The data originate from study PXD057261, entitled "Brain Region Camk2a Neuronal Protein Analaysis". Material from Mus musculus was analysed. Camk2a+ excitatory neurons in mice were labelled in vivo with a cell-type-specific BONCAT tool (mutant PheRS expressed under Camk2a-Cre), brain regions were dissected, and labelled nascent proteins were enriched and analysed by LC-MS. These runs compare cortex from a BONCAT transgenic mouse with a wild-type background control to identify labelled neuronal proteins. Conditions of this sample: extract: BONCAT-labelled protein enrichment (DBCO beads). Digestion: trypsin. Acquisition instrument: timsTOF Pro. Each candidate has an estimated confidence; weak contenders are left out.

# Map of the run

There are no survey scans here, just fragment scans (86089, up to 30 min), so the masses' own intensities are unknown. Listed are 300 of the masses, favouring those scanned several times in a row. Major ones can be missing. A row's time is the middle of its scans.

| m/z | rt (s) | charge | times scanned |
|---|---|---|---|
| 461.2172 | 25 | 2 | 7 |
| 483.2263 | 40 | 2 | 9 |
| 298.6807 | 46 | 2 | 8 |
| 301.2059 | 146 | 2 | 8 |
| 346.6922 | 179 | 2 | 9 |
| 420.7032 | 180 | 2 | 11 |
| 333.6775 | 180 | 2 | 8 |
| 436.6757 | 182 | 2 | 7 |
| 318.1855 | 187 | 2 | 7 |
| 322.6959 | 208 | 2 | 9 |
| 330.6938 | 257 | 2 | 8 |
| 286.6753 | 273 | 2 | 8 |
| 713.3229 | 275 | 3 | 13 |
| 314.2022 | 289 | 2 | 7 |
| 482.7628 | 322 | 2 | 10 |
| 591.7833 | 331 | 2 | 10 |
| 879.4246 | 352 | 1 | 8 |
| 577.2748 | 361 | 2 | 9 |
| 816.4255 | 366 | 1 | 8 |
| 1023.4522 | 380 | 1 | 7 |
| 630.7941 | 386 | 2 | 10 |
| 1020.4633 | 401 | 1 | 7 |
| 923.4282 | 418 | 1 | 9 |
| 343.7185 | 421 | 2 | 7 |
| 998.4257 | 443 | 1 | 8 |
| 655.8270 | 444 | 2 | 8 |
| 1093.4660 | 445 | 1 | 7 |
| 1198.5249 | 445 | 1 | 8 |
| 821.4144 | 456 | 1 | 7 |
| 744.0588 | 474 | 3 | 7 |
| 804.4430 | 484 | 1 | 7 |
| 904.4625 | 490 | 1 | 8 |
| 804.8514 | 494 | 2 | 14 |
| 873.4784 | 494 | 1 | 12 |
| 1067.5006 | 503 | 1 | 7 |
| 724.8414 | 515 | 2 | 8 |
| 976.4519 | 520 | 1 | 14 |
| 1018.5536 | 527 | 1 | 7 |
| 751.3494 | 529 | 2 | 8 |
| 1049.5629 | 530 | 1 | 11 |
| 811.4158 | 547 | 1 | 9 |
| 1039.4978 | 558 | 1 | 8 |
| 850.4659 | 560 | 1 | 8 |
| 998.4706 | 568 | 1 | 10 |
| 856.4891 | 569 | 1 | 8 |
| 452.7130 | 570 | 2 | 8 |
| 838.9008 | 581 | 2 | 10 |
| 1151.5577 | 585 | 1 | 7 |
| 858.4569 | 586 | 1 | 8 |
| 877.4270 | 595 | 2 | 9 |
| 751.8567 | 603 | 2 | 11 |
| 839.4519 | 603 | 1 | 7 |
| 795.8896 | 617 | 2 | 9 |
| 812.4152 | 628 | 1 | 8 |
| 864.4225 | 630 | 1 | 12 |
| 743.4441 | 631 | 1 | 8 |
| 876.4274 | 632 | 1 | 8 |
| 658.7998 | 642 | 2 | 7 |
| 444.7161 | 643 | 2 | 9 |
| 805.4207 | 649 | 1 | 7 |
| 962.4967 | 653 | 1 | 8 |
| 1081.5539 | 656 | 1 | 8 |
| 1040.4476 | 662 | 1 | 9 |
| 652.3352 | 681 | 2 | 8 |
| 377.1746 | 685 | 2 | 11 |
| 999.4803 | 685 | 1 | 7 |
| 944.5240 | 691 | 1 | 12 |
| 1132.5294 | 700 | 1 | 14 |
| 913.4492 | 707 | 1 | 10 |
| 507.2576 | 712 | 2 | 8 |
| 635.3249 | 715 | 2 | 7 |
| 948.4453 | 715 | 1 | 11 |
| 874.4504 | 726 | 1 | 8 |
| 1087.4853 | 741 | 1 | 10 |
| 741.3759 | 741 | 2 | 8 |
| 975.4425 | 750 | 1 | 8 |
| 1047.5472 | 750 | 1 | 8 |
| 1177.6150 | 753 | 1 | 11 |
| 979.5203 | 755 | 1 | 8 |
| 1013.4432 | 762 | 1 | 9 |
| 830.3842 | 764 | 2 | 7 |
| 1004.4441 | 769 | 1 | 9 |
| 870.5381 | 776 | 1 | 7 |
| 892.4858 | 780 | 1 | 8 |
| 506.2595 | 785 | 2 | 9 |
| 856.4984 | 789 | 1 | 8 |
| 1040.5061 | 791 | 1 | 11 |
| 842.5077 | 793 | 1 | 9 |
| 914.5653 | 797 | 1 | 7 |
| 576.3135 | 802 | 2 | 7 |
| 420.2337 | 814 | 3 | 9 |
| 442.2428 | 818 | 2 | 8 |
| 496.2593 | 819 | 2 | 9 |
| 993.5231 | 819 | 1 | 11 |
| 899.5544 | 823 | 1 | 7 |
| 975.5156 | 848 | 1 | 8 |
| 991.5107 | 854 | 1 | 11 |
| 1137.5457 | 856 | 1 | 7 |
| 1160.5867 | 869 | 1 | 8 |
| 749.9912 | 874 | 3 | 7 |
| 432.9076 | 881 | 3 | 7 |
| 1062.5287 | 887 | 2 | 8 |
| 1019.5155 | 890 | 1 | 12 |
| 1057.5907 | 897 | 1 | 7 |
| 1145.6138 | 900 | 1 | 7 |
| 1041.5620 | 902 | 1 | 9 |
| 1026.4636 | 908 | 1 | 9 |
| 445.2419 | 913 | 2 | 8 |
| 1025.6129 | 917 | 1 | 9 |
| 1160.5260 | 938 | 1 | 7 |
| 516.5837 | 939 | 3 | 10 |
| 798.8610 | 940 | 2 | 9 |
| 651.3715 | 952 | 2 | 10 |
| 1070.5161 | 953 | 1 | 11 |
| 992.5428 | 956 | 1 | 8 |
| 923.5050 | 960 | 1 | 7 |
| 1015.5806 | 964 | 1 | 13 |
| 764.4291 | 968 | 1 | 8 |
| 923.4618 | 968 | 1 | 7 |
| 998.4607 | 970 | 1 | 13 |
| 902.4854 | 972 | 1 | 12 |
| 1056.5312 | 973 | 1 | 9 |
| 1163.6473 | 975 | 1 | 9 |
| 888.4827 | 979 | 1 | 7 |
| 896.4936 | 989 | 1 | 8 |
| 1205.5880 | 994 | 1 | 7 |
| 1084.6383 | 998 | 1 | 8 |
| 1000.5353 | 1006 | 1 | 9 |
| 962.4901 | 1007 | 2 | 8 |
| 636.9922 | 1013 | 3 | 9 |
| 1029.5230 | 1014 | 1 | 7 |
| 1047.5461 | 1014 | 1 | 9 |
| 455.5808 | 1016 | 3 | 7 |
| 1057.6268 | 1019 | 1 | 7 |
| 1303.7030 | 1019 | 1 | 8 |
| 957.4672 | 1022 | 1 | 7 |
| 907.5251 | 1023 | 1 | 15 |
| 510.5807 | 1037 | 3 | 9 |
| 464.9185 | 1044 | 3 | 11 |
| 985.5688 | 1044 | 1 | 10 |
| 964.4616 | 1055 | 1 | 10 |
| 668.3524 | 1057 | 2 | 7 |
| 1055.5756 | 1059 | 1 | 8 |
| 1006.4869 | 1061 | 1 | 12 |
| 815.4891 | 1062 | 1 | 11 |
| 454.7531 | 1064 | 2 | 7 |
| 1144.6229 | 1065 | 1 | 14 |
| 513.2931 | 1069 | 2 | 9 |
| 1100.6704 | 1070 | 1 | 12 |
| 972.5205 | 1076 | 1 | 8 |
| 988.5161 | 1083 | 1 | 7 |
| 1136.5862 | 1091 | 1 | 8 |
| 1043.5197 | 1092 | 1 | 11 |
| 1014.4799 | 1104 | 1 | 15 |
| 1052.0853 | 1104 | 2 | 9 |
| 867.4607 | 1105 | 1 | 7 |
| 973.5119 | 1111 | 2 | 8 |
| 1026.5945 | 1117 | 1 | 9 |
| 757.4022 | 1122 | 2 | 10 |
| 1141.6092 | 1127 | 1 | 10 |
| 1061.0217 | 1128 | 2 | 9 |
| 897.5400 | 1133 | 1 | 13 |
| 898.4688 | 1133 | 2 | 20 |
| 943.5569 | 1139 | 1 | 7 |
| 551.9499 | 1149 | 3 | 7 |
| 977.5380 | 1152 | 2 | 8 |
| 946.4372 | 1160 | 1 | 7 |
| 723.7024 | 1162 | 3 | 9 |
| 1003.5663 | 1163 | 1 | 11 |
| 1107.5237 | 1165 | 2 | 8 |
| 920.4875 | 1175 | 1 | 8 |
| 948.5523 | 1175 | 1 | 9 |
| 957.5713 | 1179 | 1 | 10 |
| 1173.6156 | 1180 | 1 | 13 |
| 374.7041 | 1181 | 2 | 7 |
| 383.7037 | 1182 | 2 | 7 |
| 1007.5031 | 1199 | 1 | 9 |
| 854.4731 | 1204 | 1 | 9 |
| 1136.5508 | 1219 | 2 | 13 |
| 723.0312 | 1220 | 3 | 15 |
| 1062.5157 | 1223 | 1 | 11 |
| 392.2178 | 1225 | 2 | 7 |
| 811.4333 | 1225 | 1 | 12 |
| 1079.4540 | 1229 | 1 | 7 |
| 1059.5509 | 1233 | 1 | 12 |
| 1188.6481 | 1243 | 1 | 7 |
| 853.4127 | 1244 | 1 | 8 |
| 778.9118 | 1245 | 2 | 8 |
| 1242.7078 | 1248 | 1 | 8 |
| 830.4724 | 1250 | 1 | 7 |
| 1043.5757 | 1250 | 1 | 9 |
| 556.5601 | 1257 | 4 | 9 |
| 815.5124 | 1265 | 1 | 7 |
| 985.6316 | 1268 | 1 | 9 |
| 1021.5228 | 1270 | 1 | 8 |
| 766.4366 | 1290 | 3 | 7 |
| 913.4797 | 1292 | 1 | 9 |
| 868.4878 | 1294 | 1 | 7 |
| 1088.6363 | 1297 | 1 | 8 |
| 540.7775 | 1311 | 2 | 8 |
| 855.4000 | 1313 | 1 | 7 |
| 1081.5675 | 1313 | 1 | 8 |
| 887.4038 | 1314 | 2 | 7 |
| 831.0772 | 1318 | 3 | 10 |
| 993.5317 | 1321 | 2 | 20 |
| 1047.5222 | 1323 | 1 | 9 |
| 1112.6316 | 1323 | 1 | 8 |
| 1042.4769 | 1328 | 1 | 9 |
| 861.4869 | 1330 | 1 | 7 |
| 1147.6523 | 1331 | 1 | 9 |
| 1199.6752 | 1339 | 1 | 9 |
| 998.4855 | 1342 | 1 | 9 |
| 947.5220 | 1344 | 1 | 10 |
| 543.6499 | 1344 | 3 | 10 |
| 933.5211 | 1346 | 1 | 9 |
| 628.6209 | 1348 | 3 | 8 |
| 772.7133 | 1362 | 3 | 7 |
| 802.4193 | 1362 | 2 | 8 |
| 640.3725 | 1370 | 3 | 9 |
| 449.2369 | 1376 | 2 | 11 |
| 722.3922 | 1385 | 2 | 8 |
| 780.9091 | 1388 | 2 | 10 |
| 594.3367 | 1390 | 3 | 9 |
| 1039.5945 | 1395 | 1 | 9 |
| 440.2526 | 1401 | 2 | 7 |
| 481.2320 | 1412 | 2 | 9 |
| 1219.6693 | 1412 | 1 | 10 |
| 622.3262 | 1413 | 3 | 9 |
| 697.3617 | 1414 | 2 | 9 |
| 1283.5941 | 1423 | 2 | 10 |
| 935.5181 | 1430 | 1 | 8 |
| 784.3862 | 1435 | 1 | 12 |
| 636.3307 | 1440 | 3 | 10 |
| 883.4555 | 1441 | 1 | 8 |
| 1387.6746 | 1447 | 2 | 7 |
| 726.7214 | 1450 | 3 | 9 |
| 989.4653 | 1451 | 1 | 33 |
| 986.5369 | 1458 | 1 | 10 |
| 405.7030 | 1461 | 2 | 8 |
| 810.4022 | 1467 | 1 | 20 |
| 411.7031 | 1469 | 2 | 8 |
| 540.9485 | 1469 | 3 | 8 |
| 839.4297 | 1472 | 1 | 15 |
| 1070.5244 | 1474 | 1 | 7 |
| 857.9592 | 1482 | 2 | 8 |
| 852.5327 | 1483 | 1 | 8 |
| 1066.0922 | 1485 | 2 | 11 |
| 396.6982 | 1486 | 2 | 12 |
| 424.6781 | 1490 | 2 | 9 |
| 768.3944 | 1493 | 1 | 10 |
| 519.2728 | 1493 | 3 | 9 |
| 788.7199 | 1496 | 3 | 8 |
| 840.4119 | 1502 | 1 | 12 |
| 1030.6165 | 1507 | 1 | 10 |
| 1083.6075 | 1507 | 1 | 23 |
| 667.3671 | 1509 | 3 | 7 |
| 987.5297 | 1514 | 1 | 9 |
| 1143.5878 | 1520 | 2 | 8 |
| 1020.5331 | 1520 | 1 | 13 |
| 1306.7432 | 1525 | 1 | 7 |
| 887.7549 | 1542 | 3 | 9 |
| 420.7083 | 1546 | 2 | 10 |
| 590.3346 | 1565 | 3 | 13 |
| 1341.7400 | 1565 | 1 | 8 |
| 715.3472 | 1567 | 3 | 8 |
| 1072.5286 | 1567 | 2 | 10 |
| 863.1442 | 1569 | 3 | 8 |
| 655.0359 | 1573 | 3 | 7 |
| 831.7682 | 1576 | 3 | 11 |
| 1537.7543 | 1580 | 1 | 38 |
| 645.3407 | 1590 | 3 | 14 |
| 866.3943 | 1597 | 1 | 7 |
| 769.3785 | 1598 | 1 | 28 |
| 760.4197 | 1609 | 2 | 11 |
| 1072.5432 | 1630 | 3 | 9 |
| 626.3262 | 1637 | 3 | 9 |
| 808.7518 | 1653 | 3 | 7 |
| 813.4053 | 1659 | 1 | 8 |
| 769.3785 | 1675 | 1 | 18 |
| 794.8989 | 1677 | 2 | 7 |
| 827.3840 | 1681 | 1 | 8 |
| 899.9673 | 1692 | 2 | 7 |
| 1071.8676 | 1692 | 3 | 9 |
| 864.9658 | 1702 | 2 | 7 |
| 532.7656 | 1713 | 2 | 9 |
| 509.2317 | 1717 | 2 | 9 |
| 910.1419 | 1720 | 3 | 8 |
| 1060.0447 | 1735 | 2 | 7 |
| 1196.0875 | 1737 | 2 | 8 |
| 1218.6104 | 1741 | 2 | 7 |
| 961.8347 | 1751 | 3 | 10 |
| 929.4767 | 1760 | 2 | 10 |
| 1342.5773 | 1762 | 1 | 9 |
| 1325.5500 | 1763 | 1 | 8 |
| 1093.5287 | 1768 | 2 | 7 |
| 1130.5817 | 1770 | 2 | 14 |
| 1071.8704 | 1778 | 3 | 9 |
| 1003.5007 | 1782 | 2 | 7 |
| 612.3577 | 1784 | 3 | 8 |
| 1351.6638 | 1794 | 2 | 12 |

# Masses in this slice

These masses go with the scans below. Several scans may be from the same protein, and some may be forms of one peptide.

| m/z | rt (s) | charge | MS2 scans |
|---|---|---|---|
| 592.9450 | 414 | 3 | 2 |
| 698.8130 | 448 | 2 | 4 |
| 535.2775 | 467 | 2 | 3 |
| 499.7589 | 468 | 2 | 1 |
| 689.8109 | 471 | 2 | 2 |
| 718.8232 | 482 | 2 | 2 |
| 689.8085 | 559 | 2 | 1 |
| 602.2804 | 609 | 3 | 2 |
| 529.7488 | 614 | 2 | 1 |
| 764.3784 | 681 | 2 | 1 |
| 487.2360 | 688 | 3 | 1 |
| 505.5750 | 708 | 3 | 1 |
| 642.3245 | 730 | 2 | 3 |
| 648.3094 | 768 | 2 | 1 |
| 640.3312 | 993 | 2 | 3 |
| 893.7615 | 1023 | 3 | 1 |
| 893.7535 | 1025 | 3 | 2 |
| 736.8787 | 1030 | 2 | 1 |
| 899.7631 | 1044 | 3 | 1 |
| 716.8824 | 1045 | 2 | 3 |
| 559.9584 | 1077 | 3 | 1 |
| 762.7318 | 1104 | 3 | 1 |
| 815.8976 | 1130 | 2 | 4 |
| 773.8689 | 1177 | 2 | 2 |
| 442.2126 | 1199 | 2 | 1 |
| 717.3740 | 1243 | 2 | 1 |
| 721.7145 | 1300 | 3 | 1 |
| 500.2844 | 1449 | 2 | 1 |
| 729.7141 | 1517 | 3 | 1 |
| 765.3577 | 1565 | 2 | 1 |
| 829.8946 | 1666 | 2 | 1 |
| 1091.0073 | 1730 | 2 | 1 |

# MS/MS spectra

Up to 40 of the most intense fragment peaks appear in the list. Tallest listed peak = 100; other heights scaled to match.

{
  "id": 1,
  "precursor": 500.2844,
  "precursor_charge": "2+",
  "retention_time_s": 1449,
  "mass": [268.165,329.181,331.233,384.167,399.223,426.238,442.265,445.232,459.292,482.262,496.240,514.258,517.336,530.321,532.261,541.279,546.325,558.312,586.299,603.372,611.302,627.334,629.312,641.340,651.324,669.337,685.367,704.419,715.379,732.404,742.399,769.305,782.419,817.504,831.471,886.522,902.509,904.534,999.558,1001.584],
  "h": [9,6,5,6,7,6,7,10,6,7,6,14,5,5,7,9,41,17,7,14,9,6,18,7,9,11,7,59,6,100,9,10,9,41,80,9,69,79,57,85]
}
Rank 1: PAVWSQLAK
Estimated confidence: firm
Competing matches: none close
Source protein: Clathrin heavy chain 1 (Cltc, Q68FD5)
Fragment ions: 268.165 = b3, 329.181 = internal SQL, 331.233 = y3, 442.265 = y4-NH3, 459.292 = y4, 541.279 = b5, 546.325 = y5, 641.340 = a6, 651.324 = b6-H2O, 669.337 = b6, 715.379 = y6-NH3, 732.404 = y6, 782.419 = b7, 831.471 = y7, 902.509 = y8, 999.558 = prec

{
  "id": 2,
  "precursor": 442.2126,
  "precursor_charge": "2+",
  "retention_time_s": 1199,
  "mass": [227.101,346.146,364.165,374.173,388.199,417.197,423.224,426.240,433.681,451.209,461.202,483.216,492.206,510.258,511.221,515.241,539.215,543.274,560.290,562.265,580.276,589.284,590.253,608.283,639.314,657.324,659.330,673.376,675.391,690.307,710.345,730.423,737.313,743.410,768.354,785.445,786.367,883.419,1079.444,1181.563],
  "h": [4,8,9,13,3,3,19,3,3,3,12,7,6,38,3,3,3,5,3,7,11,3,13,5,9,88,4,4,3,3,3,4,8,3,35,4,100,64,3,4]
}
Rank 1: PEFSFEK
Estimated confidence: firm
Competing matches: none close
Source protein: Endoplasmic reticulum junction formation protein lunapark (Lnpk, Q7TQ95) (or a close relative)
Fragment ions: 227.101 = b2, 374.173 = b3, 423.224 = y3, 461.202 = b4, 510.258 = y4, 511.221 = internal EFSF, 590.253 = b5-H2O, 639.314 = y5-H2O, 657.324 = y5, 737.313 = b6, 768.354 = y6-H2O, 786.367 = y6, 883.419 = prec

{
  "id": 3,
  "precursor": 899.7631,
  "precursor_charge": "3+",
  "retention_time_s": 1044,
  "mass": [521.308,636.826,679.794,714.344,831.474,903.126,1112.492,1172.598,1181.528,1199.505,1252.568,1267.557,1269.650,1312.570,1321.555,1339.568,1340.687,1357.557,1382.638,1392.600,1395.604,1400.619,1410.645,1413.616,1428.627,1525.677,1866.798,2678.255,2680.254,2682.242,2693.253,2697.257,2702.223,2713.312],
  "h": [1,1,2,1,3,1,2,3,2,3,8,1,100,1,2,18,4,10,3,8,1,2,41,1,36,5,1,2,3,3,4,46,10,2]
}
Rank 1: AGDGRPC[Carbamidomethyl]PTAESASAPPEDPNVNFLK
Estimated confidence: good
Competing matches: none close
Source protein: Sequestosome-1 (Sqstm1, Q64337)
Fragment ions: 521.308 = y4, 831.474 = y7, 1112.492 = b11, 1172.598 = y10, 1199.505 = b12, 1267.557 = b25-NH3^2, 1269.650 = y11, 1339.568 = b14-H2O, 1340.687 = y12, 1400.619 = a15, 1428.627 = b15, 1525.677 = b16, 1866.798 = b19, 2697.257 = prec

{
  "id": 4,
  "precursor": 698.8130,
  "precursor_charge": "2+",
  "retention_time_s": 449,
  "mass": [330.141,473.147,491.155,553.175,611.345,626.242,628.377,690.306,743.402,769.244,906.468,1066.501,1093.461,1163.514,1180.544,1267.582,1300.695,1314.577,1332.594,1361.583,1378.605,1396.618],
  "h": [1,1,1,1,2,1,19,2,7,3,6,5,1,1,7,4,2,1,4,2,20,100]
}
Rank 1: ESNC[Carbamidomethyl]YDPERVK
Estimated confidence: firm
Competing matches: none close
Source protein: Clathrin heavy chain 1 (Cltc, Q68FD5)
Fragment ions: 473.147 = b4-H2O, 491.155 = b4, 553.175 = internal NC[Carbamidomethyl]YD, 611.345 = y5-NH3, 628.377 = y5, 690.306 = prec-NH3^2, 743.402 = y6, 769.244 = b6, 906.468 = y7, 1066.501 = y8, 1163.514 = y9-NH3, 1180.544 = y9, 1267.582 = y10, 1396.618 = prec

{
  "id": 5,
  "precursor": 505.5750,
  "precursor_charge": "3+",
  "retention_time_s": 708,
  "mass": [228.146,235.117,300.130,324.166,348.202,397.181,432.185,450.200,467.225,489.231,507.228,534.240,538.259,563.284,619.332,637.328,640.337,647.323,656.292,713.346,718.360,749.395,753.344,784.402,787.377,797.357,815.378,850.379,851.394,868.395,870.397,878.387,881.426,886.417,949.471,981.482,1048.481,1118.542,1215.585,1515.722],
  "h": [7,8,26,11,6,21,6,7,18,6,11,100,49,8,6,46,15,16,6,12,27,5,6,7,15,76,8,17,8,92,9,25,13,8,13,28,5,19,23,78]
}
Rank 1: [Formyl]-RDPHLAC[Carbamidomethyl]VAYER
Estimated confidence: good
Competing matches: none close
Source protein: Clathrin heavy chain 1 (Cltc, Q68FD5)
Fragment ions: 235.117 = internal PH, 300.130 = b2, 324.166 = b5^2, 348.202 = internal PHL, 397.181 = b3, 450.200 = y3-NH3, 467.225 = y3, 489.231 = b8^2, 534.240 = b4, 538.259 = y4, 619.332 = a5, 637.328 = y5, 647.323 = b5, 718.360 = b6, 797.357 = y6, 850.379 = y7-H2O, 868.395 = y7, 878.387 = b7, 981.482 = y8, 1048.481 = b9, 1118.542 = y9, 1215.585 = y10

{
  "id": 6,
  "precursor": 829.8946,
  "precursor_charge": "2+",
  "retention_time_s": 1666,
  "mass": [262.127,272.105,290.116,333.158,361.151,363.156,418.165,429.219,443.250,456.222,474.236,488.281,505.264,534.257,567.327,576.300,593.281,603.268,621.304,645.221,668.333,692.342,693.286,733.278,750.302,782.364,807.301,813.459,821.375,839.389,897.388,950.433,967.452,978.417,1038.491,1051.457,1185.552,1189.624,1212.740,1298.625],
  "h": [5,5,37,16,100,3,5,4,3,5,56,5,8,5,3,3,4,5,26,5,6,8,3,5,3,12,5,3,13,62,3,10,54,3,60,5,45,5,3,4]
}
Rank 1: [Formyl]-FNALFAQGNYSEAAK
Estimated confidence: good
Competing matches: none close
Source protein: Clathrin heavy chain 1 (Cltc, Q68FD5)
Fragment ions: 272.105 = b2-H2O, 290.116 = b2, 333.158 = a3, 361.151 = b3, 456.222 = b4-H2O, 474.236 = b4, 505.264 = y5, 593.281 = y11^2, 621.304 = b5, 668.333 = y6, 692.342 = b6, 782.364 = y7, 821.375 = prec-NH3^2, 839.389 = y8, 950.433 = y9-NH3, 967.452 = y9, 1038.491 = y10, 1185.552 = y11, 1298.625 = y12

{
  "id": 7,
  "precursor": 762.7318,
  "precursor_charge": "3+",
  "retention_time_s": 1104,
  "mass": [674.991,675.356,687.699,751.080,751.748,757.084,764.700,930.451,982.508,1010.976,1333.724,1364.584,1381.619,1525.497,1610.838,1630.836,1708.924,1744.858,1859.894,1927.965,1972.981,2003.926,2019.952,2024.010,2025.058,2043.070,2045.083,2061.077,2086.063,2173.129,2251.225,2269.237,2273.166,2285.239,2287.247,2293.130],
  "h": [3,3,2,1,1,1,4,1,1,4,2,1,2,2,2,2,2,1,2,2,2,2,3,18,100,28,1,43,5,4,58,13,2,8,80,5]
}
Rank 1: SILLDM[Oxidation]ATRPAGQNLQGIEDK
Estimated confidence: good
Competing matches: none close
Source protein: PH-interacting protein (Phip, Q8VDD9)
Fragment ions: 930.451 = y17^2, 1744.858 = y16, 1859.894 = y17, 1972.981 = y18, 2025.058 = b19, 2086.063 = y19

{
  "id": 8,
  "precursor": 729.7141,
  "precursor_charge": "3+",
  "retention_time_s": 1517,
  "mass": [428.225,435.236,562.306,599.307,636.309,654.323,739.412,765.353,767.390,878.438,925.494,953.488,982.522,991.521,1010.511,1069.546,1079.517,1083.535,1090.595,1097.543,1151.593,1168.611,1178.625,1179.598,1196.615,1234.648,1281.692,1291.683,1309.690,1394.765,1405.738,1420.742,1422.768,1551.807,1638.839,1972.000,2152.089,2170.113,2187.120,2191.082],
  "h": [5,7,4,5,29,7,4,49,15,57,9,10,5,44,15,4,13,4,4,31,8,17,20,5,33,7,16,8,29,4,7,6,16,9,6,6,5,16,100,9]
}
Rank 1: RK[Formyl]DPELWGSVLLESNPYR
Estimated confidence: tentative
Competing matches: [Formyl]-RKDPELWGSVLLESNPYR [speculative]
Source protein: Clathrin heavy chain 1 (Cltc, Q68FD5)
Fragment ions (first sequence): 428.225 = b3, 435.236 = y3, 636.309 = y5, 654.323 = b5, 739.412 = a6, 765.353 = y6, 767.390 = b6, 878.438 = y7, 925.494 = b16^2, 953.488 = b7, 991.521 = y8, 1010.511 = b8, 1069.546 = a9, 1079.517 = b9-H2O, 1090.595 = y9, 1097.543 = b9, 1168.611 = a10, 1179.598 = b10-NH3, 1196.615 = b10, 1234.648 = y11, 1281.692 = a11, 1291.683 = b11-H2O, 1309.690 = b11, 1405.738 = b12-NH3, 1420.742 = y12, 1422.768 = b12, 1551.807 = b13, 1638.839 = b14, 2187.120 = prec

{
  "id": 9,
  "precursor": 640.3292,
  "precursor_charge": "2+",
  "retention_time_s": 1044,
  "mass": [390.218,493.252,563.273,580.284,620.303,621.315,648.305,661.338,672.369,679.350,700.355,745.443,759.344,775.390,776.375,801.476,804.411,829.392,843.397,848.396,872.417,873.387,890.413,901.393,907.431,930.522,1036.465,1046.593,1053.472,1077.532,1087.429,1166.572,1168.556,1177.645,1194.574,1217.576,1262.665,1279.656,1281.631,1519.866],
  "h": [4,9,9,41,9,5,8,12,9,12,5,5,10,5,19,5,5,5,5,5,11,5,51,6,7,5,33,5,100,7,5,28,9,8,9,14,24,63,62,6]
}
Rank 1: LLYNN[Ammonia-loss]VSNFGR
Estimated confidence: fair
Competing matches: none close
Source protein: Clathrin heavy chain 1 (Cltc, Q68FD5), if the peptide is right
Fragment ions: 493.252 = y4, 580.284 = y5, 661.338 = y6-H2O, 672.369 = a6, 679.350 = y6, 700.355 = b6, 759.344 = y7-NH3, 776.375 = y7, 872.417 = y8-H2O, 873.387 = y8-NH3, 890.413 = y8, 1036.465 = y9-NH3, 1053.472 = y9, 1166.572 = y10

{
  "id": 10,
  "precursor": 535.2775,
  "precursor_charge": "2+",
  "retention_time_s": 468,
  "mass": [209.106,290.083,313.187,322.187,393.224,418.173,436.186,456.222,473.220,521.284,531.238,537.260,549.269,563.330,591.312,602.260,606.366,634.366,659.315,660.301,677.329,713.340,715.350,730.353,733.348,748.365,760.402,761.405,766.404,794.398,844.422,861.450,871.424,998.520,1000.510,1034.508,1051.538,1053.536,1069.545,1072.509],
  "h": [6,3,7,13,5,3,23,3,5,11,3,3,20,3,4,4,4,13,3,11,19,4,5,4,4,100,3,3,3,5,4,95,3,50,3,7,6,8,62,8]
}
Rank 1: AHIAQLC[Carbamidomethyl]EK
Estimated confidence: firm
Competing matches: none close
Source protein: Clathrin heavy chain 1 (Cltc, Q68FD5)
Fragment ions: 209.106 = b2, 290.083 = internal C[Carbamidomethyl]E, 313.187 = internal IAQ, 322.187 = b3, 393.224 = b4, 418.173 = y3-H2O, 436.186 = y3, 473.220 = internal AQLC[Carbamidomethyl], 521.284 = b5, 549.269 = y4, 634.366 = b6, 659.315 = y5-H2O, 660.301 = y5-NH3, 677.329 = y5, 730.353 = y6-H2O, 748.365 = y6, 766.404 = a7, 794.398 = b7, 844.422 = y7-NH3, 861.450 = y7, 1069.545 = prec

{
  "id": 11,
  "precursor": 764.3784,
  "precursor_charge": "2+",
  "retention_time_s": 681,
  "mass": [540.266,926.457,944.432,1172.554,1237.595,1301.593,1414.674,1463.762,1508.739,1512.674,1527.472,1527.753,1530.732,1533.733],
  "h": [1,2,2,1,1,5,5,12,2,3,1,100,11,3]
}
Rank 1: ILEEVM[Oxidation]EKETYK
Estimated confidence: good
Competing matches: none close
Source protein: Endoplasmic reticulum junction formation protein lunapark (Lnpk, Q7TQ95)
Fragment ions: 540.266 = y4, 944.432 = y7, 1172.554 = y9, 1237.595 = y10-CH4SO, 1301.593 = y10, 1414.674 = y11, 1527.753 = prec

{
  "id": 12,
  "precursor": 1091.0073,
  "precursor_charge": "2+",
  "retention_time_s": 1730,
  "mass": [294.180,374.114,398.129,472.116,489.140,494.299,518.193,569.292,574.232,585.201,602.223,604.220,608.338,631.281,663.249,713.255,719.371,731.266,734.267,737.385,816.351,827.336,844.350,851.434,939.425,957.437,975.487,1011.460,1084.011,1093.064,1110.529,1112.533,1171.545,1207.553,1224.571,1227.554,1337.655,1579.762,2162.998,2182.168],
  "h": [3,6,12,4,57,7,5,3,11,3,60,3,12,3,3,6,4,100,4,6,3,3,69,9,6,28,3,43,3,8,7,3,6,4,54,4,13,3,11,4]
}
Rank 1: [Formyl]-GQC[Carbamidomethyl]DLELINVC[Carbamidomethyl]NENSLFK
Estimated confidence: good
Competing matches: none close
Source protein: Clathrin heavy chain 1 (Cltc, Q68FD5)
Fragment ions: 294.180 = y2, 374.114 = b3, 472.116 = b4-NH3, 489.140 = b4, 494.299 = y4, 518.193 = internal C[Carbamidomethyl]DLE, 574.232 = a5, 585.201 = b5-NH3, 602.223 = b5, 608.338 = y5, 713.255 = b6-H2O, 719.371 = y6-H2O, 731.266 = b6, 737.385 = y6, 827.336 = b7-NH3, 844.350 = b7, 851.434 = y7, 939.425 = b8-H2O, 957.437 = b8, 1011.460 = y8, 1110.529 = y9, 1207.553 = y10-NH3, 1224.571 = y10, 1337.655 = y11

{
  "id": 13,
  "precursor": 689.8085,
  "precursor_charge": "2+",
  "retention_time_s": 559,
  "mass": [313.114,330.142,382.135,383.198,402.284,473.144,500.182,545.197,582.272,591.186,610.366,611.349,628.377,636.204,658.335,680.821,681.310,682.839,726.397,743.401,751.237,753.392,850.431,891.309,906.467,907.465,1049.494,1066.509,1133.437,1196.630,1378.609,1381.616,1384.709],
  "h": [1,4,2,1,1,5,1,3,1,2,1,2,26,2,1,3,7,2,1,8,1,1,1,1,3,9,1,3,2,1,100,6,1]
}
Against scan 4, this peptide measures about 18.01 Da lighter. Shared peaks include that scan's y5, y6, y7 and y8. Shifted by that mass: scan 4's b4 to 473.144, b6 to 751.237.
Rank 1: ES[Dehydrated]NC[Carbamidomethyl]YDPERVK
Estimated confidence: tentative
Competing matches: E[Dehydrated]SNC[Carbamidomethyl]YDPERVK [speculative]
Source protein: Clathrin heavy chain 1 (Cltc, Q68FD5)
Fragment ions (first sequence): 313.114 = b3, 402.284 = y3, 473.144 = b4, 582.272 = y9-NH3^2, 610.366 = y5-H2O, 611.349 = y5-NH3, 628.377 = y5, 636.204 = b5, 743.401 = y6, 751.237 = b6, 906.467 = y7, 1066.509 = y8, 1133.437 = b9, 1378.609 = prec

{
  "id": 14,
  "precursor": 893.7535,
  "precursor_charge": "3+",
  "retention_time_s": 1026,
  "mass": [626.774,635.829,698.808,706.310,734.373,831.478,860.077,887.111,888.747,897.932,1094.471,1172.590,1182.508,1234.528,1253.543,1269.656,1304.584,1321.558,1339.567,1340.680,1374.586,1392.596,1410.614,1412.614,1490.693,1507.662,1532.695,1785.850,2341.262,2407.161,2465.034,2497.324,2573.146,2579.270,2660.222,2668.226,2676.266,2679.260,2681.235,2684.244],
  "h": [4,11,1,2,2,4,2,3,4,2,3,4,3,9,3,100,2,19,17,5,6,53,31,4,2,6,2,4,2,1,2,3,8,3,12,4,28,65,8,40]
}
Rank 1: AGD[Dehydrated]GRPC[Carbamidomethyl]PTAESASAPPEDPNVNFLK
Estimated confidence: speculative
Competing matches: AGDGRPC[Carbamidomethyl]PT[Dehydrated]AESASAPPEDPNVNFLK [speculative]
Source protein: Sequestosome-1 (Sqstm1, Q64337), if the peptide is right
Fragment ions (first sequence): 626.774 = b13^2, 831.478 = y7, 1094.471 = b11, 1172.590 = y10, 1234.528 = b13-H2O, 1269.656 = y11, 1304.584 = y25^2, 1321.558 = b14-H2O, 1339.567 = b14, 1340.680 = y12, 1392.596 = b15-H2O, 1410.614 = b15, 1507.662 = b16, 1785.850 = y17, 2679.260 = prec

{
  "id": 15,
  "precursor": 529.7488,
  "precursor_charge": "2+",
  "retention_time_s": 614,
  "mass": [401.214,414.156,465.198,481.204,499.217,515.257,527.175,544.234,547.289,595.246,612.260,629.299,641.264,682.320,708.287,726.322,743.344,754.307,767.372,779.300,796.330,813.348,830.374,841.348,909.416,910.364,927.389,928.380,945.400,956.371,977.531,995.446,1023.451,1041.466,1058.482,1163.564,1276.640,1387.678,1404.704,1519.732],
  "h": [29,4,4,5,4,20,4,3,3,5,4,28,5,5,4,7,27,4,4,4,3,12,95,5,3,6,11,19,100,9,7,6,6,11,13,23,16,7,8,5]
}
Rank 1: IDSNNNPER
Estimated confidence: firm
Competing matches: none close
Source protein: Clathrin heavy chain 1 (Cltc, Q68FD5)
Fragment ions: 401.214 = y3, 515.257 = y4, 544.234 = b5, 629.299 = y5, 726.322 = y6-NH3, 743.344 = y6, 813.348 = y7-NH3, 830.374 = y7, 927.389 = y8-H2O, 928.380 = y8-NH3, 945.400 = y8, 1058.482 = prec

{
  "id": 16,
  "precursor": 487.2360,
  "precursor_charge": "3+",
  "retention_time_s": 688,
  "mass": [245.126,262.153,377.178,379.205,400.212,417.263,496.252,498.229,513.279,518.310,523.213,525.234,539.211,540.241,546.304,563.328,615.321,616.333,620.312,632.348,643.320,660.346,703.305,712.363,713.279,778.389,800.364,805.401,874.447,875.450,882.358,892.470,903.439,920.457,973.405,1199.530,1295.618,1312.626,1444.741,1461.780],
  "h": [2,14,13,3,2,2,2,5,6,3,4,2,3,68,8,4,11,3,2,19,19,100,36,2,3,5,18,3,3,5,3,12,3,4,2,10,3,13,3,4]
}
Rank 1: FLRENPYYDSR
Estimated confidence: firm
Competing matches: none close
Source protein: Clathrin heavy chain 1 (Cltc, Q68FD5)
Fragment ions: 245.126 = y2-NH3, 262.153 = y2, 377.178 = y3, 379.205 = b6^2, 417.263 = b3, 513.279 = internal LREN, 518.310 = a4, 523.213 = y4-NH3, 539.211 = internal PYYD, 540.241 = y4, 546.304 = b4, 632.348 = a5, 643.320 = b5-NH3, 660.346 = b5, 703.305 = y5, 800.364 = y6, 892.470 = a7, 903.439 = b7-NH3, 920.457 = b7, 1199.530 = y9, 1295.618 = y10-NH3, 1312.626 = y10

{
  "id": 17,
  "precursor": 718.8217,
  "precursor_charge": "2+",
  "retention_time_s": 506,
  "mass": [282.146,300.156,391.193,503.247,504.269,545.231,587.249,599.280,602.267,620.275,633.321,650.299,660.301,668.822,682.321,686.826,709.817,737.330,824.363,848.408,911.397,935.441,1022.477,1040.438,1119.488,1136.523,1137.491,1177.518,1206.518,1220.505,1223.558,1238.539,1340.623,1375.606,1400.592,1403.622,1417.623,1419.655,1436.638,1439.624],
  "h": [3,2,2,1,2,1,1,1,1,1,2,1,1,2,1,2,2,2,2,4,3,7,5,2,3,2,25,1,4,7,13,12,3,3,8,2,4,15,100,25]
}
Rank 1: PTTPESSSTGTEDK
Estimated confidence: firm
Competing matches: none close
Source protein: Sequestosome-1 (Sqstm1, Q64337)
Fragment ions: 282.146 = b3-H2O, 300.156 = b3, 650.299 = y6, 709.817 = prec-H2O^2, 737.330 = y7, 824.363 = y8, 911.397 = y9, 1040.438 = y10, 1119.488 = y11-H2O, 1137.491 = y11, 1238.539 = y12, 1436.638 = prec

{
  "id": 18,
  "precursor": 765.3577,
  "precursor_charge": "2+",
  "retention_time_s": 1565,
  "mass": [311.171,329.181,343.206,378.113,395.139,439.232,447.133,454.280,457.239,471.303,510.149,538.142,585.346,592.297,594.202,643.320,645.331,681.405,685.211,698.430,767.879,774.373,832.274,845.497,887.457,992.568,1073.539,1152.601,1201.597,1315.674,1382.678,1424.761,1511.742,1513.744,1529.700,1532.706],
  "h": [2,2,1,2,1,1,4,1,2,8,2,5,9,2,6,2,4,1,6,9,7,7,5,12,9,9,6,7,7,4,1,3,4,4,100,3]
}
Rank 1: C[Pyro-carbamidomethyl]AYC[Carbamidomethyl]FFLNPARK
Estimated confidence: fair
Competing matches: none close
Source protein: Endoplasmic reticulum junction formation protein lunapark (Lnpk, Q7TQ95), if the peptide is right
Fragment ions: 378.113 = b3, 395.139 = internal AYC[Carbamidomethyl], 454.280 = y4-NH3, 471.303 = y4, 510.149 = a4, 538.142 = b4, 585.346 = y5, 681.405 = y6-NH3, 685.211 = b5, 698.430 = y6, 832.274 = b6, 845.497 = y7, 992.568 = y8, 1152.601 = y9, 1529.700 = prec

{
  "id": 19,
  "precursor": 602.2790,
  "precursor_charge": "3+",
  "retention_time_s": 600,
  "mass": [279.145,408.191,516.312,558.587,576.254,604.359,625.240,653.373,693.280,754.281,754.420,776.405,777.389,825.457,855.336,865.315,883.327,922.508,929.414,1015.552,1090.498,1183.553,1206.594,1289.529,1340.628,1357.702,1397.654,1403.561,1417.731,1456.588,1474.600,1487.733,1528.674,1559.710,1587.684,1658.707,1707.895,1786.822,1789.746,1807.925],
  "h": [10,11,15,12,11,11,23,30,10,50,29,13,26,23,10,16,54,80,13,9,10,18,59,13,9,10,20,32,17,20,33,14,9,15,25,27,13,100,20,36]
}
Rank 1: [Formyl]-IHEGC[Carbamidomethyl]EEPATHNALAK
Estimated confidence: good
Competing matches: none close
Source protein: Clathrin heavy chain 1 (Cltc, Q68FD5)
Fragment ions: 279.145 = b2, 408.191 = b3, 516.312 = y5, 625.240 = b5, 653.373 = y6, 693.280 = b12-H2O^2, 754.281 = b6, 754.420 = y7, 825.457 = y8, 865.315 = b7-H2O, 883.327 = b7, 922.508 = y9, 1289.529 = b11, 1340.628 = y12, 1397.654 = y13, 1403.561 = b12, 1456.588 = b13-H2O, 1474.600 = b13, 1587.684 = b14, 1658.707 = b15

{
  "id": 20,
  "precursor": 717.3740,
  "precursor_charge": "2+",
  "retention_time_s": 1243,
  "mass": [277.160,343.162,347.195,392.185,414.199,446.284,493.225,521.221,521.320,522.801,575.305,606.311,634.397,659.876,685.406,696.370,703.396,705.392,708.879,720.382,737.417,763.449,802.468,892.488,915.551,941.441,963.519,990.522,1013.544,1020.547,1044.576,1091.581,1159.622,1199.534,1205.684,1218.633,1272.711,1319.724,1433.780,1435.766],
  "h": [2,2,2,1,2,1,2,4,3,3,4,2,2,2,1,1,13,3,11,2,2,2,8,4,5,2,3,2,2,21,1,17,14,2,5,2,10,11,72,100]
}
Rank 1: NN[Deamidated]LAGAEELFARK
Estimated confidence: tentative
Competing matches: N[Deamidated]NLAGAEELFARK [speculative]
Source protein: Clathrin heavy chain 1 (Cltc, Q68FD5)
Fragment ions (first sequence): 343.162 = b3, 414.199 = b4, 521.320 = y4, 634.397 = y5, 763.449 = y6, 892.488 = y7, 963.519 = y8, 1020.547 = y9, 1091.581 = y10

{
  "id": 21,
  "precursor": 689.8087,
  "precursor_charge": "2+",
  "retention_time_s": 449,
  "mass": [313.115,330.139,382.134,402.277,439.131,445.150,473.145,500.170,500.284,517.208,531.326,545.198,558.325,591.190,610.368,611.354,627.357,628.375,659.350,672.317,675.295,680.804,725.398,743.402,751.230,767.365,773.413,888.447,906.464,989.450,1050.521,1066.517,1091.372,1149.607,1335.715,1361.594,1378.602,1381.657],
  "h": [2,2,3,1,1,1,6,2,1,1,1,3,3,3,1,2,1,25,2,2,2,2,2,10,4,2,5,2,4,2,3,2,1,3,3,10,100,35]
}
Relative to scan 4, this peptide measures about 18.01 Da lighter. The peaks in common include that scan's y5, y6, y7 and y8. Shifted by that mass: that scan's b4 to 473.145, b6 to 751.230.
Rank 1: [Glu->pyro-Glu]-ESNC[Carbamidomethyl]YDPERVK
Estimated confidence: fair
Competing matches: none close
Source protein: Clathrin heavy chain 1 (Cltc, Q68FD5), if the peptide is right
Fragment ions: 313.115 = b3, 402.277 = y3, 445.150 = a4, 473.145 = b4, 531.326 = y4, 610.368 = y5-H2O, 611.354 = y5-NH3, 628.375 = y5, 680.804 = prec-H2O^2, 725.398 = y6-H2O, 743.402 = y6, 751.230 = b6, 888.447 = y7-H2O, 906.464 = y7, 1066.517 = y8, 1378.602 = prec

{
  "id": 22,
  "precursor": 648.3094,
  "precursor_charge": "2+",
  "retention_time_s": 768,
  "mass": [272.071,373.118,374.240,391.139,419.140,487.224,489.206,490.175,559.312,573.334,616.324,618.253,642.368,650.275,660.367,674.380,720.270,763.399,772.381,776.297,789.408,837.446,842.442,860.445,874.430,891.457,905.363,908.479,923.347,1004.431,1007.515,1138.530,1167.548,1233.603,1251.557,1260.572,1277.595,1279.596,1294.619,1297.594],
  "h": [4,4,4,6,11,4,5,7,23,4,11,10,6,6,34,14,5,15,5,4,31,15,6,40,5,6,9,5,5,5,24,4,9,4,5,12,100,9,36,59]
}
Rank 1: QC[Carbamidomethyl]FAETGQVQK
Estimated confidence: firm
Competing matches: none close
Source protein: Clathrin heavy chain 1 (Cltc, Q68FD5)
Fragment ions: 272.071 = b2-NH3, 374.240 = y3, 419.140 = b3-NH3, 490.175 = b4-NH3, 559.312 = y5, 660.367 = y6, 720.270 = b6-NH3, 772.381 = y7-NH3, 776.297 = b7-H2O, 789.408 = y7, 842.442 = y8-H2O, 860.445 = y8, 1007.515 = y9, 1167.548 = y10

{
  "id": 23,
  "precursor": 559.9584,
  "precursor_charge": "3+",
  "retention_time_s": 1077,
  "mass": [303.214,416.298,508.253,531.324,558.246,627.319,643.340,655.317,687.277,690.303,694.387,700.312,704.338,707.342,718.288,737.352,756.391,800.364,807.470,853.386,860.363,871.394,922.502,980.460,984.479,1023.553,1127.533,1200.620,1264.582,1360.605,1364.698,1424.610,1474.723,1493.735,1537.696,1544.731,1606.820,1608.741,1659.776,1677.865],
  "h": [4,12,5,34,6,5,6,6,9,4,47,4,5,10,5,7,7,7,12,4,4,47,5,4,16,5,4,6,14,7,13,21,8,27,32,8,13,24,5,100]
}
Rank 1: ALEH[Carbamidomethyl]FTDLYDIKR
Estimated confidence: good
Competing matches: none close
Source protein: Clathrin heavy chain 1 (Cltc, Q68FD5)
Fragment ions: 303.214 = y2, 416.298 = y3, 508.253 = b4, 531.324 = y4, 655.317 = b5, 694.387 = y5, 807.470 = y6, 853.386 = b7-H2O, 871.394 = b7, 922.502 = y7, 984.479 = b8, 1023.553 = y8, 1364.698 = y10, 1493.735 = y11, 1606.820 = y12, 1677.865 = prec

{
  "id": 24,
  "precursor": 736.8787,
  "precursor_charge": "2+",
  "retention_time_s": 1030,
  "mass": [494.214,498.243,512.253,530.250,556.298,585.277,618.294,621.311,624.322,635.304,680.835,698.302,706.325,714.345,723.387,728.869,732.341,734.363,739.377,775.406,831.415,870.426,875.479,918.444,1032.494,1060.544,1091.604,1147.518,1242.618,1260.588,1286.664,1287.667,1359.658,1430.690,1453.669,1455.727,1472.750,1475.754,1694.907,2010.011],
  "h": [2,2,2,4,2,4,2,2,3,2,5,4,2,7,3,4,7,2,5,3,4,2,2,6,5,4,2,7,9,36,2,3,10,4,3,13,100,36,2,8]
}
Rank 1: IVLDNSVFSEH[Carbamidomethyl]R
Estimated confidence: fair
Competing matches: none close
Source protein: Clathrin heavy chain 1 (Cltc, Q68FD5), if the peptide is right
Fragment ions: 498.243 = y3, 585.277 = y4, 714.345 = y5-H2O, 732.341 = y5, 831.415 = y6, 918.444 = y7, 1032.494 = y8, 1147.518 = y9, 1260.588 = y10, 1359.658 = y11, 1472.750 = prec

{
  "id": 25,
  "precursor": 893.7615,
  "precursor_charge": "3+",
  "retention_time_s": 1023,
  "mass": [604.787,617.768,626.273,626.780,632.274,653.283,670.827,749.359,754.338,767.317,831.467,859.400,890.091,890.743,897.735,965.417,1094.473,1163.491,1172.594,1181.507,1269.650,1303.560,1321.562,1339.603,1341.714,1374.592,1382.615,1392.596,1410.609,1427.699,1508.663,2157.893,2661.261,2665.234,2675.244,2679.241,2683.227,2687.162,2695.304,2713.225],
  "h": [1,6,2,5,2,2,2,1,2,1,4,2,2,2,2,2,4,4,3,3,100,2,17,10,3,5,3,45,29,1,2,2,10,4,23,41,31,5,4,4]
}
Rank 1: AGD[Dehydrated]GRPC[Carbamidomethyl]PTAESASAPPEDPNVNFLK
Estimated confidence: speculative
Competing matches: AGDGRPC[Carbamidomethyl]PT[Dehydrated]AESASAPPEDPNVNFLK [speculative]
Source protein: Sequestosome-1 (Sqstm1, Q64337), if the peptide is right
Fragment ions (first sequence): 617.768 = b13-H2O^2, 626.780 = b13^2, 754.338 = b16^2, 831.467 = y7, 965.417 = b10, 1094.473 = b11, 1163.491 = b12-H2O, 1172.594 = y10, 1181.507 = b12, 1269.650 = y11, 1321.562 = b14-H2O, 1382.615 = a15, 1392.596 = b15-H2O, 1410.609 = b15, 1427.699 = y13, 2679.241 = prec

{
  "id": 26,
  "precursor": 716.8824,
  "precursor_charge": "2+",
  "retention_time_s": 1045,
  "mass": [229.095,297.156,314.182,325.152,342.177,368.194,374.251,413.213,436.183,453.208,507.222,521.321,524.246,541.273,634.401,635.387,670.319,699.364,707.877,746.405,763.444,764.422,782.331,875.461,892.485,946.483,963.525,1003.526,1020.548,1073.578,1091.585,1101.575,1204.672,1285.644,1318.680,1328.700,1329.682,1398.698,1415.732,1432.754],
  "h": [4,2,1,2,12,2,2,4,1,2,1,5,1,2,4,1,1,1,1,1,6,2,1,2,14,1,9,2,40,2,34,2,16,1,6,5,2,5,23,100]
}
Rank 1: NNLAGAEELFARK
Estimated confidence: firm
Competing matches: none close
Source protein: Clathrin heavy chain 1 (Cltc, Q68FD5)
Fragment ions: 229.095 = b2, 314.182 = a3, 325.152 = b3-NH3, 342.177 = b3, 374.251 = y3, 413.213 = b4, 453.208 = b5-NH3, 521.321 = y4, 524.246 = b6-NH3, 541.273 = b6, 634.401 = y5, 670.319 = b7, 707.877 = prec-H2O^2, 763.444 = y6, 782.331 = b8-NH3, 875.461 = y7-NH3, 892.485 = y7, 946.483 = y8-NH3, 963.525 = y8, 1003.526 = y9-NH3, 1020.548 = y9, 1073.578 = y10-H2O, 1091.585 = y10, 1204.672 = y11, 1432.754 = prec

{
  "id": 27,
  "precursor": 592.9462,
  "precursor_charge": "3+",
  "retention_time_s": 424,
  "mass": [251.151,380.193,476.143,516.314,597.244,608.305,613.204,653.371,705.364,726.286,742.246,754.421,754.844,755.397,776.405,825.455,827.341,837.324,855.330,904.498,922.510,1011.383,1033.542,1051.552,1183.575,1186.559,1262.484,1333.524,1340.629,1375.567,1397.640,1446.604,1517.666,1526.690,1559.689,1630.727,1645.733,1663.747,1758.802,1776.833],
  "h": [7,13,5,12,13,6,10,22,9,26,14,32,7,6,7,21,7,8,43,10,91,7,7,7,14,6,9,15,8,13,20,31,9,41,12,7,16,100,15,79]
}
Compared with scan 19, this peptide measures about 28.00 Da lighter. The peaks in common include that scan's y5, y6, y7, y8, y9, y12 and y13. Moved by the same mass: scan 19's b2 to 251.151, b3 to 380.193, b5 to 597.244, b6 to 726.286, b7 to 855.330.
Rank 1: IHEGC[Carbamidomethyl]EEPATHNALAK
Estimated confidence: firm
Competing matches: none close
Source protein: Clathrin heavy chain 1 (Cltc, Q68FD5)
Fragment ions: 251.151 = b2, 380.193 = b3, 476.143 = internal EGC[Carbamidomethyl]E, 516.314 = y5, 597.244 = b5, 653.371 = y6, 726.286 = b6, 754.421 = y7, 754.844 = y14-H2O^2, 825.455 = y8, 837.324 = b7-H2O, 855.330 = b7, 904.498 = y9-H2O, 922.510 = y9, 1033.542 = y10-H2O, 1051.552 = y10, 1340.629 = y12, 1375.567 = b12, 1397.640 = y13, 1446.604 = b13, 1526.690 = y14, 1559.689 = b14, 1630.727 = b15, 1645.733 = y15-H2O, 1663.747 = y15, 1776.833 = prec

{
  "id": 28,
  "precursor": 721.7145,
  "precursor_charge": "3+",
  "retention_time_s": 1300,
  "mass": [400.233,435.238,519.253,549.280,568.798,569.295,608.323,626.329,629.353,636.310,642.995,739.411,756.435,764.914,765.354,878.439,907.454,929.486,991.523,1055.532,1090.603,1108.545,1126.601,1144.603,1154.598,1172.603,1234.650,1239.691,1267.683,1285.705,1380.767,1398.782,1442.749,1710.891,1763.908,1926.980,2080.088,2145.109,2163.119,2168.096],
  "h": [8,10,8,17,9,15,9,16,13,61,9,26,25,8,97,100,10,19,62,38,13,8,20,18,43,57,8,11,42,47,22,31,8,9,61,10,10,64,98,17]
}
Rank 1: RKDPELW[Trp->Kynurenin]GSVLLESNPYR
Estimated confidence: good
Competing matches: none close
Source protein: Clathrin heavy chain 1 (Cltc, Q68FD5)
Fragment ions: 400.233 = b3, 435.238 = y3, 549.280 = y4, 608.323 = b5-H2O, 626.329 = b5, 636.310 = y5, 739.411 = b6, 765.354 = y6, 878.439 = y7, 929.486 = b7, 991.523 = y8, 1055.532 = b9-H2O, 1090.603 = y9, 1154.598 = b10-H2O, 1172.603 = b10, 1234.650 = y11, 1267.683 = b11-H2O, 1285.705 = b11, 1380.767 = b12-H2O, 1398.782 = b12, 1710.891 = b15-H2O, 1763.908 = y15, 2163.119 = prec

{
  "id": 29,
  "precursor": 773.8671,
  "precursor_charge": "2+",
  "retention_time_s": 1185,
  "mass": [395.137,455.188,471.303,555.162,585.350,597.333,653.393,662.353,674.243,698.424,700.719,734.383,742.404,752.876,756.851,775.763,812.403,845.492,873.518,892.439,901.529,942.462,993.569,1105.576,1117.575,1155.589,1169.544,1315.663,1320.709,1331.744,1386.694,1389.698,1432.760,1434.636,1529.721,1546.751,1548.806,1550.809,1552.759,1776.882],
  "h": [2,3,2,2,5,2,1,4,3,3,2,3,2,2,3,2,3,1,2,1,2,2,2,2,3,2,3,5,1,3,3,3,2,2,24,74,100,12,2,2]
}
Rank 1: C[Carbamidomethyl]AYC[Carbamidomethyl]FFLNPARK
Estimated confidence: good
Competing matches: none close
Source protein: Endoplasmic reticulum junction formation protein lunapark (Lnpk, Q7TQ95)
Fragment ions: 395.137 = b3, 471.303 = y4, 555.162 = b4, 585.350 = y5, 698.424 = y6, 845.492 = y7, 1315.663 = y10, 1386.694 = y11

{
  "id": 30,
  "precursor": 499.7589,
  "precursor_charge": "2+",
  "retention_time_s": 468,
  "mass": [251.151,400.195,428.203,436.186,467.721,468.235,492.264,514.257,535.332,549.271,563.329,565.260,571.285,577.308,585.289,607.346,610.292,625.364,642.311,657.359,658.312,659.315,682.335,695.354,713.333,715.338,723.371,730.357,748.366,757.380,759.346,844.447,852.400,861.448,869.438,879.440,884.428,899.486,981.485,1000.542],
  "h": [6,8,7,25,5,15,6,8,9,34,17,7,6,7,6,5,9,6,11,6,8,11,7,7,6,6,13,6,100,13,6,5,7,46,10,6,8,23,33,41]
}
Against scan 10, this peptide measures about 71.04 Da lighter. Recurring here: that scan's y3, y4, y6 and y7. Moved by the same mass: scan 10's b3 to 251.151 (b2 here), b6 to 563.329 (b5 here), b7 to 723.371 (b6 here).
Rank 1: HIAQLC[Carbamidomethyl]EK
Estimated confidence: firm
Competing matches: none close
Source protein: Clathrin heavy chain 1 (Cltc, Q68FD5)
Fragment ions: 251.151 = b2, 436.186 = y3, 535.332 = a5, 549.271 = y4, 563.329 = b5, 659.315 = y5-H2O, 723.371 = b6, 730.357 = y6-H2O, 748.366 = y6, 852.400 = b7, 861.448 = y7

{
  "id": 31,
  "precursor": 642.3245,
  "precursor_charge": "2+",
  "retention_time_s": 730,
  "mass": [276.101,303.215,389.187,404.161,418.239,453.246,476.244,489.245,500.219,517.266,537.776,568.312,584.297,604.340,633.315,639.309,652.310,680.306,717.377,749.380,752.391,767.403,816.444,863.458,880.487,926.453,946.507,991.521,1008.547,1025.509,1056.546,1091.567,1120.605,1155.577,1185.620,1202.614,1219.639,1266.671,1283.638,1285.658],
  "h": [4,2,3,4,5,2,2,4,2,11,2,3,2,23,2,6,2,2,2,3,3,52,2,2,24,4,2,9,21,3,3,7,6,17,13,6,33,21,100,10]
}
Rank 1: GAM[Oxidation]QLYSVDRK
Estimated confidence: firm
Competing matches: none close
Source protein: Clathrin heavy chain 1 (Cltc, Q68FD5)
Fragment ions: 276.101 = b3, 303.215 = y2, 389.187 = internal M[Oxidation]QL, 404.161 = b4, 418.239 = y3, 453.246 = b5-CH4SO, 500.219 = b5-NH3, 604.340 = y5, 633.315 = prec-H2O^2, 652.310 = a6, 680.306 = b6, 767.403 = y6, 863.458 = y7-NH3, 880.487 = y7, 991.521 = y8-NH3, 1008.547 = y8, 1155.577 = y9, 1283.638 = prec

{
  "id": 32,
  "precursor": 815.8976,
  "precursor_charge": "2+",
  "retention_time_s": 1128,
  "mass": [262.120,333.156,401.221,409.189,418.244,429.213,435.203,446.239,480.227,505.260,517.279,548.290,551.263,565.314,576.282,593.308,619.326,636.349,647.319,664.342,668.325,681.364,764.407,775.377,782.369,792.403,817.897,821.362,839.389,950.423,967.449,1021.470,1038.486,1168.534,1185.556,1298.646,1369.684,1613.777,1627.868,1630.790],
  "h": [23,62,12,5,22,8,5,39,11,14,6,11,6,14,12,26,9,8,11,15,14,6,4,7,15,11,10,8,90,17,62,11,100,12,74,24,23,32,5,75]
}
Relative to scan 6, the neutral mass is about 27.99 Da lighter. The peaks in common include that scan's y5, y6, y7, y8, y9, y10, y11 and y12. Moved by the same mass: that scan's b2 to 262.120, b3 to 333.156, b4 to 446.239, b5 to 593.308, b6 to 664.342.
Rank 1: FNALFAQGNYSEAAK
Estimated confidence: firm
Competing matches: none close
Source protein: Clathrin heavy chain 1 (Cltc, Q68FD5)
Fragment ions: 262.120 = b2, 333.156 = b3, 418.244 = a4, 429.213 = b4-NH3, 446.239 = b4, 505.260 = y5, 565.314 = a5, 576.282 = b5-NH3, 593.308 = b5, 636.349 = a6, 647.319 = b6-NH3, 664.342 = b6, 668.325 = y6, 764.407 = a7, 775.377 = b7-NH3, 782.369 = y7, 792.403 = b7, 839.389 = y8, 950.423 = y9-NH3, 967.449 = y9, 1038.486 = y10, 1168.534 = y11-NH3, 1185.556 = y11, 1298.646 = y12, 1369.684 = y13, 1630.790 = prec

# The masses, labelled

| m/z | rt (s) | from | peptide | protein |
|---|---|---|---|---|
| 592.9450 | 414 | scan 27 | IHEGC[Carbamidomethyl]EEPATHNALAK | Cltc |
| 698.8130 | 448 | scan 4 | ESNC[Carbamidomethyl]YDPERVK | Cltc |
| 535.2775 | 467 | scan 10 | AHIAQLC[Carbamidomethyl]EK | Cltc |
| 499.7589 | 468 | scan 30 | HIAQLC[Carbamidomethyl]EK | Cltc |
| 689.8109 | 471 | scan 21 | [Glu->pyro-Glu]-ESNC[Carbamidomethyl]YDPERVK (uncertain) | Cltc, if the peptide is right |
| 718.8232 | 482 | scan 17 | PTTPESSSTGTEDK | Sqstm1 |
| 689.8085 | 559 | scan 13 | ES[Dehydrated]NC[Carbamidomethyl]YDPERVK (site uncertain) | Cltc |
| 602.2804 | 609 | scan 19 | [Formyl]-IHEGC[Carbamidomethyl]EEPATHNALAK | Cltc |
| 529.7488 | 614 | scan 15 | IDSNNNPER | Cltc |
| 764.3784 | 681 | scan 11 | ILEEVM[Oxidation]EKETYK | Lnpk |
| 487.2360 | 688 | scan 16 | FLRENPYYDSR | Cltc |
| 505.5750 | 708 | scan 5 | [Formyl]-RDPHLAC[Carbamidomethyl]VAYER | Cltc |
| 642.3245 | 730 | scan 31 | GAM[Oxidation]QLYSVDRK | Cltc |
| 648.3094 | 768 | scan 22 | QC[Carbamidomethyl]FAETGQVQK | Cltc |
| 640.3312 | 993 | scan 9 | LLYNN[Ammonia-loss]VSNFGR (uncertain) | Cltc, if the peptide is right |
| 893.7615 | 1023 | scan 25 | AGD[Dehydrated]GRPC[Carbamidomethyl]PTAESASAPPEDPNVNFLK (only a guess) | Sqstm1, if the peptide is right |
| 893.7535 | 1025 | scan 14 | AGD[Dehydrated]GRPC[Carbamidomethyl]PTAESASAPPEDPNVNFLK (only a guess) | Sqstm1, if the peptide is right |
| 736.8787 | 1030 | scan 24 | IVLDNSVFSEH[Carbamidomethyl]R (uncertain) | Cltc, if the peptide is right |
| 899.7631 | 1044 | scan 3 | AGDGRPC[Carbamidomethyl]PTAESASAPPEDPNVNFLK | Sqstm1 |
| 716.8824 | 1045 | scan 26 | NNLAGAEELFARK | Cltc |
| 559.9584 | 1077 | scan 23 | ALEH[Carbamidomethyl]FTDLYDIKR | Cltc |
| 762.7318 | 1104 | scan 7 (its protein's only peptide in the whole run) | SILLDM[Oxidation]ATRPAGQNLQGIEDK | Phip (rests on one peptide) |
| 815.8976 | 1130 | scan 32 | FNALFAQGNYSEAAK | Cltc |
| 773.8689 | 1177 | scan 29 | C[Carbamidomethyl]AYC[Carbamidomethyl]FFLNPARK | Lnpk |
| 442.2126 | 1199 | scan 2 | PEFSFEK | Lnpk (or a close relative) |
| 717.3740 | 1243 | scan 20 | NN[Deamidated]LAGAEELFARK (site uncertain) | Cltc |
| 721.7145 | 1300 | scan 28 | RKDPELW[Trp->Kynurenin]GSVLLESNPYR | Cltc |
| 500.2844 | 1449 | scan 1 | PAVWSQLAK | Cltc |
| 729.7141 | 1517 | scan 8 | RK[Formyl]DPELWGSVLLESNPYR (site uncertain) | Cltc |
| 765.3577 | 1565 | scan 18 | C[Pyro-carbamidomethyl]AYC[Carbamidomethyl]FFLNPARK (uncertain) | Lnpk, if the peptide is right |
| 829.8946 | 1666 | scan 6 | [Formyl]-FNALFAQGNYSEAAK | Cltc |
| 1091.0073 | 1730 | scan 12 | [Formyl]-GQC[Carbamidomethyl]DLELINVC[Carbamidomethyl]NENSLFK | Cltc |

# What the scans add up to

- Scans 1, 4, 5, 6, 8, 10, 12, 13, 15, 16, 19, 20, 22, 23, 26, 27, 28, 30, 31 and 32: 15 peptides of Clathrin heavy chain 1 (Cltc, Q68FD5). These scans cover residues 179-189, 355-382, 490-500, 611-619, 626-638, 750-760, 866-881, 884-903, 912-941, 950-967 and 1105-1113 of its 1675 residues. Scans 9, 21 and 24 may belong here too.
- Scans 2, 11 and 29: 3 peptides of Endoplasmic reticulum junction formation protein lunapark (Lnpk, Q7TQ95). These scans cover residues 119-130, 293-304 and 313-319 of its 425 residues. 1 of the peptides could also come from a close relative. Scan 18 may belong here too.
- Scans 3 and 17: 2 peptides of Sequestosome-1 (Sqstm1, Q64337). These scans cover residues 213-238 and 270-283 of its 442 residues. Scans 14 and 25 may belong here too.